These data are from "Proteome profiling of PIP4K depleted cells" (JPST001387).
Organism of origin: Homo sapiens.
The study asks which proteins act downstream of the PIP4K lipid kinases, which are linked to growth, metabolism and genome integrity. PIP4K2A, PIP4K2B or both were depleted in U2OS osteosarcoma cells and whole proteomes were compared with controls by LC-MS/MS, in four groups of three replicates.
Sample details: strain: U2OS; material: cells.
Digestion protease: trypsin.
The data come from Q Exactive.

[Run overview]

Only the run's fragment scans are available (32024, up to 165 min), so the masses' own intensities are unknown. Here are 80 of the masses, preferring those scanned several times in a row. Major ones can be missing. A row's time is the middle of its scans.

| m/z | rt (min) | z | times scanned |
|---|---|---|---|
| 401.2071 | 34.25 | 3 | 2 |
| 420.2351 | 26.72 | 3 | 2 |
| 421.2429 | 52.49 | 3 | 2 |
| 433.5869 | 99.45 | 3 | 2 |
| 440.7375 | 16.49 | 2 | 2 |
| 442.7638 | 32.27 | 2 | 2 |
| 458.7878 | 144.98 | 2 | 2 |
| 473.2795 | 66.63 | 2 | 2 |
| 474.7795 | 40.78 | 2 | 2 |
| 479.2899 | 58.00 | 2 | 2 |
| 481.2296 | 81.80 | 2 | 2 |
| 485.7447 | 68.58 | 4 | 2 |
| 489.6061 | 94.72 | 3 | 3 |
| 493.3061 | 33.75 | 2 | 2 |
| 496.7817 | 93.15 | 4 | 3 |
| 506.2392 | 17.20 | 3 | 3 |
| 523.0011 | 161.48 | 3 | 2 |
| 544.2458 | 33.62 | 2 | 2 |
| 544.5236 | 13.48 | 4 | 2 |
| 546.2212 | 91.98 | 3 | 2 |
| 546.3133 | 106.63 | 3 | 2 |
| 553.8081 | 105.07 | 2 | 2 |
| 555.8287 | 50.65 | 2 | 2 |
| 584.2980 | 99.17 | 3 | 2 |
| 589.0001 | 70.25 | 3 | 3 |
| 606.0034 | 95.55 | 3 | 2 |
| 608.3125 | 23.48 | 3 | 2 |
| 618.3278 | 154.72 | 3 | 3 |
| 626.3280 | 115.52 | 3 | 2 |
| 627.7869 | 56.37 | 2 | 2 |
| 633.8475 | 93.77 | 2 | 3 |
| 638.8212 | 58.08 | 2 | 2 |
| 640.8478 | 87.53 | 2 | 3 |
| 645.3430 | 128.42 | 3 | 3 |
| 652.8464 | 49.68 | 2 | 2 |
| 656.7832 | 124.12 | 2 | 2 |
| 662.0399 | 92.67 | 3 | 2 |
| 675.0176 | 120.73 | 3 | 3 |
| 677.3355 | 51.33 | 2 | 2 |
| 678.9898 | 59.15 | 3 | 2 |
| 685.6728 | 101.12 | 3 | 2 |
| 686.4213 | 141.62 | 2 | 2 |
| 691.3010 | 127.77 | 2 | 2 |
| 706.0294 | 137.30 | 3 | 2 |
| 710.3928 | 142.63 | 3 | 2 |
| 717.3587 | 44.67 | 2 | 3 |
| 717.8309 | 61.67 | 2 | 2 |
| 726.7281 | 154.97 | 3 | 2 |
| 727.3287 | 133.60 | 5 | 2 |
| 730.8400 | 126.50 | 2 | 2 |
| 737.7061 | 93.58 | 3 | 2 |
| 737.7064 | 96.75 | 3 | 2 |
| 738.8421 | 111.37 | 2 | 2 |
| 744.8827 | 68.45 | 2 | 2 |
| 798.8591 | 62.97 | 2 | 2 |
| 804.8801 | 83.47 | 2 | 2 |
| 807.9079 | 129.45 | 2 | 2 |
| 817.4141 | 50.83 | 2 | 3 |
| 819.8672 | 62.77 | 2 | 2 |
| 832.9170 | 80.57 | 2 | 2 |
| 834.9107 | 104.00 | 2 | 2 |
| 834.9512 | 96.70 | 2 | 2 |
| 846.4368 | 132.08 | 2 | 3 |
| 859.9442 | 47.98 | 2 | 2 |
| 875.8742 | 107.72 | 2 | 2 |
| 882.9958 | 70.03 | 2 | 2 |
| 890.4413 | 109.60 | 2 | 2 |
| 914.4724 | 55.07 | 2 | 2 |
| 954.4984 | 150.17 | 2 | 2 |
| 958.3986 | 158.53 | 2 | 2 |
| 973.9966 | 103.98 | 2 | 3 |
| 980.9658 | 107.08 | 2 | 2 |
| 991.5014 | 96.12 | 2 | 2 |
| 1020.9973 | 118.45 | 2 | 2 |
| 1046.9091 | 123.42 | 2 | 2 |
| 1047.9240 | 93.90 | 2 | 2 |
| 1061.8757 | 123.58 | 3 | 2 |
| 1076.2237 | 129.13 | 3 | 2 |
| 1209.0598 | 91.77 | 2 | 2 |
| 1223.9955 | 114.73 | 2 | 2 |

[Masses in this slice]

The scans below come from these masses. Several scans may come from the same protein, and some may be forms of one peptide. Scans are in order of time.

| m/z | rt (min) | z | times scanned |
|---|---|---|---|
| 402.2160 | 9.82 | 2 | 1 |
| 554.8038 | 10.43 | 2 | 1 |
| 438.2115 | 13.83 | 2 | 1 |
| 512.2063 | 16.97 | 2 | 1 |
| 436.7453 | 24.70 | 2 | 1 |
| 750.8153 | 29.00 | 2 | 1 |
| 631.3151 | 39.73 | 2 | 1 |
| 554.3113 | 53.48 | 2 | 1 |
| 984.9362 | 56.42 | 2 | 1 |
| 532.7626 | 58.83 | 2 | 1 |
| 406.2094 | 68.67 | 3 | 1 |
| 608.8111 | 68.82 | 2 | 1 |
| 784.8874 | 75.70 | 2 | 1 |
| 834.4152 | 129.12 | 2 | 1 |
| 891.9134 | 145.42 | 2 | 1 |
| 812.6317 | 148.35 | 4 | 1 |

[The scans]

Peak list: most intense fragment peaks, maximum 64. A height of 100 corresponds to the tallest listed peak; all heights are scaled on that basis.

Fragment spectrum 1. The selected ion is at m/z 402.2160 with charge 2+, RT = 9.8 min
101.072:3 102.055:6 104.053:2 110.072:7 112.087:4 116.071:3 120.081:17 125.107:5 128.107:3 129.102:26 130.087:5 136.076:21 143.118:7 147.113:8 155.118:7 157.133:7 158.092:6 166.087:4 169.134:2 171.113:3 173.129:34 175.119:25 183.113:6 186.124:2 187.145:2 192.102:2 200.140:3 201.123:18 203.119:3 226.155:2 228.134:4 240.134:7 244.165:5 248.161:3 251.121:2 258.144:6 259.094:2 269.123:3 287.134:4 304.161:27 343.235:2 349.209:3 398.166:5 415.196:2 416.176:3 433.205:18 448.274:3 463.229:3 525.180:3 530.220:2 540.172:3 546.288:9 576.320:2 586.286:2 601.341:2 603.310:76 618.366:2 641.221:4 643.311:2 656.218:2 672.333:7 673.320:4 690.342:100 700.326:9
Peak labels:
y1	175.119
y2	304.161
y3	433.205
y4	546.288
y5	603.310
y6	690.342
b2	201.123
b3	258.144
y1-NH3	158.092
y2-NH3	287.134
y3-H2O	415.196
y3-NH3	416.176
y5-NH3	586.286
y6-H2O	672.333
y6-NH3	673.320
b2-H2O	183.113
b3-H2O	240.134
a2	173.129
GI-CO internal	143.118
GI internal	171.113
EE internal	259.094
imm(E)	102.055
imm(R-NH3)	112.087
Assignment: LSGIEER, very strong, 99%
Protein: Spectrin beta chain, non-erythrocytic 1 (SPTBN1, Q01082)

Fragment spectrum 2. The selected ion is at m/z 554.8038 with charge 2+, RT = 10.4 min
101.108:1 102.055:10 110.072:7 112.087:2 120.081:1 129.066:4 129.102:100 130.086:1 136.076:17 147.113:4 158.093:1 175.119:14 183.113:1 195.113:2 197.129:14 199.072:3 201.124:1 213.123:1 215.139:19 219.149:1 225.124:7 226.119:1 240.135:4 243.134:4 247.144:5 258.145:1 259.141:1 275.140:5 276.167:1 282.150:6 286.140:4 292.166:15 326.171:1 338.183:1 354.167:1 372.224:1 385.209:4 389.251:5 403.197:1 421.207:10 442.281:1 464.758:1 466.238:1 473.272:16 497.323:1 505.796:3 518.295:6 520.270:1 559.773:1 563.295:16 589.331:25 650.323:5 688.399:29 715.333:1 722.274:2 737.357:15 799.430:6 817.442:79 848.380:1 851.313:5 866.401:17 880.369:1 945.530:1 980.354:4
Peak labels:
y1	175.119
y2	276.167
y3	389.251
y4	518.295
y5	589.331
y6	688.399
y7	817.442
y8	945.530
y8++	473.272
b2	292.166
b3	421.207
y1-NH3	158.093
y2-NH3	259.141
y3-NH3	372.224
y7-H2O	799.430
y8-NH3++	464.758
b2-NH3	275.140
b3-H2O	403.197
LT-H2O internal	197.129
LT internal	215.139
EL-H2O internal	225.124
KE-H2O internal	240.135
EL internal	243.134
KE internal	258.145
imm(K)	101.108
imm(E)	102.055
imm(R-NH3)	112.087
imm(Y)	136.076
Assignment: YKEVAELTR, very strong, 99%
Protein: Spectrin beta chain, non-erythrocytic 1 (SPTBN1, Q01082)

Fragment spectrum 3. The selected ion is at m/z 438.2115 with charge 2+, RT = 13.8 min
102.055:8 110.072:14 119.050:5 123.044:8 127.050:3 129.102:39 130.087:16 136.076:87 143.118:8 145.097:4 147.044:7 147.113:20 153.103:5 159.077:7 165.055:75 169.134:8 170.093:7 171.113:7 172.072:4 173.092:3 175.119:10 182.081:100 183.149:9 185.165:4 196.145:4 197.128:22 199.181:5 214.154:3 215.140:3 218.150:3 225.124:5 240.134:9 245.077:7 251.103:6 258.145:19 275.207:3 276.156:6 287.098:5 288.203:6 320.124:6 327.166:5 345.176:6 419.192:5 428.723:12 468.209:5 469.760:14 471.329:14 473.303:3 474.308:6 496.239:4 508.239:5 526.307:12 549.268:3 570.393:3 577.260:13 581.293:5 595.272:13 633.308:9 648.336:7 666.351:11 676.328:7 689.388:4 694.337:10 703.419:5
Peak labels:
y1	182.081
b2	258.145
b3	345.176
b4	508.239
b5	595.272
b6	694.337
b2-H2O	240.134
b3-H2O	327.166
b5-H2O	577.260
b6-H2O	676.328
imm(E)	102.055
imm(Y)	136.076
Assignment: KESYSVY, very strong, 98%
Protein: Histone H2B type 1-D (H2BC5, P58876) (or a close relative)

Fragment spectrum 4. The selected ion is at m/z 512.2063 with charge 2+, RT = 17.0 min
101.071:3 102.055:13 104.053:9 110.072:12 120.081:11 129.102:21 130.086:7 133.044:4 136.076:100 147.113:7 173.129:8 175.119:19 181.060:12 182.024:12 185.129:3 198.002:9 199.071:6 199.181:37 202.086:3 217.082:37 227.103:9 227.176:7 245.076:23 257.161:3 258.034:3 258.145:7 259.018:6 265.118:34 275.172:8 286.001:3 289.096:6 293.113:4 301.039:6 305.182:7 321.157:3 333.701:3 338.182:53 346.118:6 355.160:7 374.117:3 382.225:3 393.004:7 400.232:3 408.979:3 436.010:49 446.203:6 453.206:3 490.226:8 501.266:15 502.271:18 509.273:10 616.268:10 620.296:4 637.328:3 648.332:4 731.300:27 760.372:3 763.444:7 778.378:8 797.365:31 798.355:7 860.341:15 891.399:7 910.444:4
Peak labels:
y1	175.119
y2	338.182
y3	453.206
y4	616.268
y5	731.300
y6	860.341
b2	293.113
y2-NH3	321.157
a2	265.118
imm(E)	102.055
imm(Y)	136.076
Assignment: YEDYDYR, very strong, 99%
Protein: Transformer-2 protein homolog alpha (TRA2A, Q13595)

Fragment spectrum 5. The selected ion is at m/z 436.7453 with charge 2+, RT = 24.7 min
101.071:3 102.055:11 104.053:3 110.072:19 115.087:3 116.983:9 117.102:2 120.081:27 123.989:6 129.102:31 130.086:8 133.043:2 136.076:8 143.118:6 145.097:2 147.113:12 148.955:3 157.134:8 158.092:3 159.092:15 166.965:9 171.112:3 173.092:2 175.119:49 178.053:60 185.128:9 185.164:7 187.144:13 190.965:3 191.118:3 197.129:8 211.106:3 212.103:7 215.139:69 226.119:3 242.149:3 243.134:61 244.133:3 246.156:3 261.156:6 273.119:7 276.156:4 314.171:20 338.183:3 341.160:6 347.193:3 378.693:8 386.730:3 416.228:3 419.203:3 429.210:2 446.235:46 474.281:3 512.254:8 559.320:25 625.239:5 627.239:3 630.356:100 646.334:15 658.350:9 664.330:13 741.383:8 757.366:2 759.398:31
Peak labels:
y1	175.119
y4	446.235
y5	559.320
y6	630.356
y7	759.398
b2	243.134
b3	314.171
y1-NH3	158.092
y2-NH3	273.119
y4-NH3	429.210
y7-H2O	741.383
a2	215.139
LG-CO internal	143.118
AL-CO internal	157.134
LG internal	171.112
AL internal	185.128
ALG internal	242.149
imm(E)	102.055
Assignment: LEALGVDR, very strong, 99%
Protein: Coiled-coil domain-containing protein 43 (CCDC43, Q96MW1)

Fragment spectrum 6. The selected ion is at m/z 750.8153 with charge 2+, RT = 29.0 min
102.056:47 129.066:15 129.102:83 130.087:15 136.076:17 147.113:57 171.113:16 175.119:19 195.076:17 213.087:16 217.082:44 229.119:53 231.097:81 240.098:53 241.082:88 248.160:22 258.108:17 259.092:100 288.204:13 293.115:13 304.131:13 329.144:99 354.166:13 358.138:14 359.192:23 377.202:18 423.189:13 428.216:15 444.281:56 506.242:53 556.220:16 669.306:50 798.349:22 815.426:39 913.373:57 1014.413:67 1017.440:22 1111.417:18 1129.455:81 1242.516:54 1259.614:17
Peak labels:
y1	147.113
y2	248.160
y3	377.202
y4	506.242
y5	669.306
y6	798.349
y7	913.373
y8	1014.413
y9	1129.455
b2	259.092
y1-H2O	129.102
y1-NH3	130.087
y3-H2O	359.192
y9-H2O++	556.220
b2-H2O	241.082
b3-H2O	354.166
a1	102.056
a2	231.097
DT internal	217.082
LD internal	229.119
EY internal	293.115
imm(Y)	136.076
Assignment: EELDTDEYEETK, very strong, 99%
Protein: Protein LZIC (LZIC, Q8WZA0)

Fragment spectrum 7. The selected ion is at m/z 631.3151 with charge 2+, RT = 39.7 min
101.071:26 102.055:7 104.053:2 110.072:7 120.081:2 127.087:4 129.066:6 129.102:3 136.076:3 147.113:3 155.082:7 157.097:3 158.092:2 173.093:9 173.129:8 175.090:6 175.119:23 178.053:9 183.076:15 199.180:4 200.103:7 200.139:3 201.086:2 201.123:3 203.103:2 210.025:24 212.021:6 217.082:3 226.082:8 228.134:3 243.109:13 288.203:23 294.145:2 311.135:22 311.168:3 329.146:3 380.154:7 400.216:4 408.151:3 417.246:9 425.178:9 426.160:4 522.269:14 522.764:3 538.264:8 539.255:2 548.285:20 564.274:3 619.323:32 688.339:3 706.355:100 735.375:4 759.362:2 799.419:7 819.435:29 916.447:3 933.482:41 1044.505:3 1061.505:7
Peak labels:
y1	175.119
y2	288.203
y3	417.246
y4	548.285
y5	619.323
y6	706.355
y7	819.435
y8	933.482
b2	201.086
b3	329.146
y1-NH3	158.092
y3-NH3	400.216
y6-H2O	688.339
y8-NH3	916.447
y9-NH3	1044.505
y9-H2O++	522.269
y9-NH3++	522.764
b2-H2O	183.076
b3-H2O	311.135
b4-H2O	425.178
b4-NH3	426.160
b5-H2O	538.264
a1	102.055
a2	173.093
LS-CO internal	173.129
AQ internal	200.103
NL-CO internal	200.139
LS internal	201.123
NL internal	228.134
QN internal	243.109
imm(Q)	101.071
imm(M)	104.053
Assignment: EAQNLSAMEIR, very strong, 99%
Protein: Isoleucine--tRNA ligase, mitochondrial (IARS2, Q9NSE4)

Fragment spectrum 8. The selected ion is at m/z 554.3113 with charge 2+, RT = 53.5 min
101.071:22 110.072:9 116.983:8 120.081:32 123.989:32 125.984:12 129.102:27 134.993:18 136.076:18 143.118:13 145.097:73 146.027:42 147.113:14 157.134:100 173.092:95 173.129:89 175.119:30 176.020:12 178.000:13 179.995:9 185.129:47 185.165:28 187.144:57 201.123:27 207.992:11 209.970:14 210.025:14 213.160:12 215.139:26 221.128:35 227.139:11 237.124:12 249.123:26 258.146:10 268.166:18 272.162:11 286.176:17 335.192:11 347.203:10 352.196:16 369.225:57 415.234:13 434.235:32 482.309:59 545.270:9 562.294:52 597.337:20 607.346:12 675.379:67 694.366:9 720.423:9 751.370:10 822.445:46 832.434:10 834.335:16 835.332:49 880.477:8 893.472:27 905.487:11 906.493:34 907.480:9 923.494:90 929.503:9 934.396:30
Peak labels:
y1	175.119
y3	347.203
y4	434.235
y5	562.294
y6	675.379
y7	822.445
y8	923.494
b2	185.129
b3	286.176
y5-NH3	545.270
y8-H2O	905.487
b3-H2O	268.166
b4-H2O	415.234
a2	157.134
imm(Q)	101.071
imm(F)	120.081
Assignment: AITFLQSATR, very strong, 99%
Protein: Replication factor C subunit 4 (RFC4, P35249)

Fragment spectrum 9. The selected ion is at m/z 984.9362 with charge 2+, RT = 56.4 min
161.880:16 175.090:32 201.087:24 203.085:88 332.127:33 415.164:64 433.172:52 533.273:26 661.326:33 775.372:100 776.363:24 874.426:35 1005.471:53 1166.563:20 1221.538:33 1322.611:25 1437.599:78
Peak labels:
y4	533.273
y6	661.326
y7	775.372
y8	874.426
y9	1005.471
y11	1221.538
y12	1322.611
y13	1437.599
b2	203.085
b3	332.127
b4	433.172
b4-H2O	415.164
a2	175.090
AE internal	201.087
Assignment: MAETVDTSEMVNGATEQR, very strong, 99%
Protein: Spectrin beta chain, non-erythrocytic 1 (SPTBN1, Q01082)

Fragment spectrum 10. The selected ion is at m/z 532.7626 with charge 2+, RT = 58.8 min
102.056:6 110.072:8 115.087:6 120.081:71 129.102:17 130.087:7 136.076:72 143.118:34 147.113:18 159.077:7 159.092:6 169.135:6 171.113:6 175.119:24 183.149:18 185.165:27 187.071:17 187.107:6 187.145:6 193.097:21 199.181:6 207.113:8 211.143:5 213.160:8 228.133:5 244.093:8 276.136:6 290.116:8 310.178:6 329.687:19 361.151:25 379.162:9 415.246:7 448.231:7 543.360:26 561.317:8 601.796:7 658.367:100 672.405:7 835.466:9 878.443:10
Peak labels:
y1	175.119
y3	448.231
y4	561.317
y5	658.367
y5++	329.687
b2	187.071
b3	244.093
a2	159.077
PI-CO internal	183.149
PI internal	211.143
imm(Y)	136.076
imm(W)	159.092
Assignment: ADGYPIWSR, very strong, 99%
Protein: Telomeric repeat-binding factor 2-interacting protein 1 (TERF2IP, Q9NYB0)

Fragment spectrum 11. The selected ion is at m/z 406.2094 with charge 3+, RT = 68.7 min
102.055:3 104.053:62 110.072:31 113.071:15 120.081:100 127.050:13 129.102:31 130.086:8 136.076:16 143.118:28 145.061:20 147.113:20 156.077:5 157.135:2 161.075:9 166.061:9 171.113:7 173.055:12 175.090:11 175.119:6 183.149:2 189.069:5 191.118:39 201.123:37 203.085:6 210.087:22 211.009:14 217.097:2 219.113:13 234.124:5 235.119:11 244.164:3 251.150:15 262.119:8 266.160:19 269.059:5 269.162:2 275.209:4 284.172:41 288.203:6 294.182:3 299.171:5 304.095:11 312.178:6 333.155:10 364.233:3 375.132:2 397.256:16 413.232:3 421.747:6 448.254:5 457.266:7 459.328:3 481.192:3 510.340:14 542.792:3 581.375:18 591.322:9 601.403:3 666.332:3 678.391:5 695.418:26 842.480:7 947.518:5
Peak labels:
y1	147.113
y2	284.172
y3	397.256
y4	510.340
y5	581.375
y6	695.418
y7	842.480
y7++	421.747
y8++	457.266
b2	173.055
b3	304.095
b4	375.132
y1-H2O	129.102
y1-NH3	130.086
y2-H2O	266.160
y6-NH3	678.391
y7-NH3++	413.232
a2	145.061
GM-CO internal	161.075
MA-CO internal	175.090
GM internal	189.069
AF-CO internal	191.118
MA internal	203.085
AF internal	219.113
FN-CO internal	234.124
IH internal	251.150
FN internal	262.119
NAL internal	299.171
AFN internal	333.155
LIH internal	364.233
imm(M)	104.053
imm(H)	110.072
imm(F)	120.081
Assignment: DGMAFNALIHK, very strong, 99%
Protein: Spectrin beta chain, non-erythrocytic 1 (SPTBN1, Q01082)

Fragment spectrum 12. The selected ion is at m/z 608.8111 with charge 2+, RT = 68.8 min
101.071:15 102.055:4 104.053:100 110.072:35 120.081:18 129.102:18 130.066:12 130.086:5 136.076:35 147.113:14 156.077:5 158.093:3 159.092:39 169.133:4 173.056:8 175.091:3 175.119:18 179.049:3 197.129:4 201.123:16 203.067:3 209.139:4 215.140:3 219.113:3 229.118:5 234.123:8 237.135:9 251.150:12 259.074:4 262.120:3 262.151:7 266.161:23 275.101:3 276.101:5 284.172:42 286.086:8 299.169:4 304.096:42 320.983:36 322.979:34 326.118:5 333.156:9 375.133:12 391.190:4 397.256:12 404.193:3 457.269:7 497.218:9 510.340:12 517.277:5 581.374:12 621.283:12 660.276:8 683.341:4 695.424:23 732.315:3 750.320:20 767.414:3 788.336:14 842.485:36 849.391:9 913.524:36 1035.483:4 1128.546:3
Same neutral mass as scan 11, at another charge and at about the same time. The peaks in common include scan 11's y1, y2, y3, y4, y5, y6, y7 and y8++.
Peak labels:
y1	147.113
y2	284.172
y3	397.256
y4	510.340
y5	581.374
y6	695.424
y7	842.485
y8	913.524
y8++	457.269
b2	173.056
b3	304.096
b4	375.133
y1-H2O	129.102
y1-NH3	130.086
y2-H2O	266.161
b3-H2O	286.086
a3	276.101
AF internal	219.113
FN-CO internal	234.123
IH internal	251.150
FN internal	262.120
NAL internal	299.169
AFN internal	333.156
AFNA internal	404.193
imm(M)	104.053
imm(H)	110.072
imm(F)	120.081
Assignment: DGMAFNALIHK, very strong, 99%
Protein: Spectrin beta chain, non-erythrocytic 1 (SPTBN1, Q01082)

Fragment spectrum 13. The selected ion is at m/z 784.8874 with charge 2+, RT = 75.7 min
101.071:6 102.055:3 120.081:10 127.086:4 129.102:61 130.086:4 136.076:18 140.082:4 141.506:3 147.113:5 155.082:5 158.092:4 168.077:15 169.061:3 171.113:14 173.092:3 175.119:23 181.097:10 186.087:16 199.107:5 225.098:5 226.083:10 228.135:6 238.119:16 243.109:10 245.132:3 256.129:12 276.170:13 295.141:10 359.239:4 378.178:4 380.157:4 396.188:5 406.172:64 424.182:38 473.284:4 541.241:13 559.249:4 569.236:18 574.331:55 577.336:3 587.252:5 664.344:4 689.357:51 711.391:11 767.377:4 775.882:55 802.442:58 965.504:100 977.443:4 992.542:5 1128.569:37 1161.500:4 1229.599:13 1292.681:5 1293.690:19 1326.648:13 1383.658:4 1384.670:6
Peak labels:
y1	175.119
y3	359.239
y4	473.284
y5	574.331
y6	689.357
y7	802.442
y8	965.504
y9	1128.569
b2	186.087
b3	243.109
b2-H2O	168.077
b2-NH3	169.061
b3-H2O	225.098
b3-NH3	226.083
b5-NH3	424.182
b6-NH3	587.252
b9-H2O	977.443
a1	101.071
a2	158.092
prec-H2O++	775.882
GP-CO internal	127.086
GP internal	155.082
PT-CO internal	171.113
PT-H2O internal	181.097
PT internal	199.107
GPT-H2O internal	238.119
GPT internal	256.129
imm(Y)	136.076
Assignment: QGGPTYYIDTNALR, very strong, 99%
Protein: Actin-like protein 6A (ACTL6A, O96019)

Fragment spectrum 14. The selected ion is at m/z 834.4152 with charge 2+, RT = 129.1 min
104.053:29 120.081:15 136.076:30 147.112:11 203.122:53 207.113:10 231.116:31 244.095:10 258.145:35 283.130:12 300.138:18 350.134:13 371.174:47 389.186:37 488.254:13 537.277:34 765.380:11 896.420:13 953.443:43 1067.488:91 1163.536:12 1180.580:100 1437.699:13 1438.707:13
Peak labels:
y4	537.277
y6	765.380
y7	896.420
y8	953.443
y9	1067.488
y10	1180.580
y13	1437.699
b2	231.116
b4	389.186
b5	488.254
y10-NH3	1163.536
b3-H2O	300.138
b4-H2O	371.174
a2	203.122
VSA internal	258.145
imm(M)	104.053
imm(F)	120.081
y13 isotope	1438.707
Assignment: MVSAVLNGMLDQSFR, very strong, 99%
Protein: DNA-dependent protein kinase catalytic subunit (PRKDC, P78527)

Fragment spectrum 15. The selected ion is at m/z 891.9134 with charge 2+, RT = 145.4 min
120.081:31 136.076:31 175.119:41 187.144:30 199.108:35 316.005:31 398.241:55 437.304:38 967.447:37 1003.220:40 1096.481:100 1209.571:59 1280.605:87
Peak labels:
y1	175.119
y8	967.447
y9	1096.481
y10	1209.571
y11	1280.605
Assignment: DTSGAAALEMMSQAMIR, strong, 90%
Protein: RNA polymerase II-associated factor 1 homolog (PAF1, Q8N7H5)

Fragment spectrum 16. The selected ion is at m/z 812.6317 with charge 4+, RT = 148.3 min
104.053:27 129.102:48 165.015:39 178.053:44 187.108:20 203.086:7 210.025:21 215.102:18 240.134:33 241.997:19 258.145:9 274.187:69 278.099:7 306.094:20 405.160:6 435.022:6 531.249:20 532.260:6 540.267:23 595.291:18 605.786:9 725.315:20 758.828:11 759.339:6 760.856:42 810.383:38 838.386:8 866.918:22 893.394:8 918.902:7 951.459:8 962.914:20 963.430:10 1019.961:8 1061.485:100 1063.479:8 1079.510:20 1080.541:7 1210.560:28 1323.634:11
Peak labels:
y2	274.187
y8	893.394
y10	1061.485
y10++	531.249
y11++	595.291
b2	215.102
b7	838.386
b8	951.459
b9++	540.267
a2	187.108
EK-H2O internal	240.134
EK internal	258.145
imm(M)	104.053
Assignment: DVMQNHLLQM(+15.99)LC(+57.02)LVAM(+15.99)EKPASTNSDDVR, strong, 85%
Protein: Glucose-6-phosphate 1-dehydrogenase (G6PD, P11413)

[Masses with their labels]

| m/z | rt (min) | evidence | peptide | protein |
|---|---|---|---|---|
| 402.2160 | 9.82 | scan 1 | LSGIEER | SPTBN1 |
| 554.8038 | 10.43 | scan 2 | YKEVAELTR | SPTBN1 |
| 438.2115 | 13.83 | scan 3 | KESYSVY | H2BC5 (or a close relative) |
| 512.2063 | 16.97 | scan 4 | YEDYDYR | TRA2A |
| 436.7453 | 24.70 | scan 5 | LEALGVDR | CCDC43 |
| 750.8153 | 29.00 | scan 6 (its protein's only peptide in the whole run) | EELDTDEYEETK | LZIC (rests on one peptide) |
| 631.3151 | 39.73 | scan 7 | EAQNLSAMEIR | IARS2 |
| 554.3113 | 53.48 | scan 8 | AITFLQSATR | RFC4 |
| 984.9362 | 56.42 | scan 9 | MAETVDTSEMVNGATEQR | SPTBN1 |
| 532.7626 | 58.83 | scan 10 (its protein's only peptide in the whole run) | ADGYPIWSR | TERF2IP (rests on one peptide) |
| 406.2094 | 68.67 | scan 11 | DGMAFNALIHK | SPTBN1 |
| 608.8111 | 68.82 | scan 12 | DGMAFNALIHK | SPTBN1 |
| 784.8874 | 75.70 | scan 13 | QGGPTYYIDTNALR | ACTL6A |
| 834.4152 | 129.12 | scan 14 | MVSAVLNGMLDQSFR | PRKDC |
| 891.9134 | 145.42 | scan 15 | DTSGAAALEMMSQAMIR | PAF1 |
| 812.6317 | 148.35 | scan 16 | DVMQNHLLQM(+15.99)LC(+57.02)LVAM(+15.99)EKPASTNSDDVR | G6PD |

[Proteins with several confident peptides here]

- Scans 1, 2, 9, 11 and 12: 4 peptides of Spectrin beta chain, non-erythrocytic 1 (SPTBN1, Q01082). These scans cover residues 204-214, 824-839 and 2141-2158 of its 2364 residues.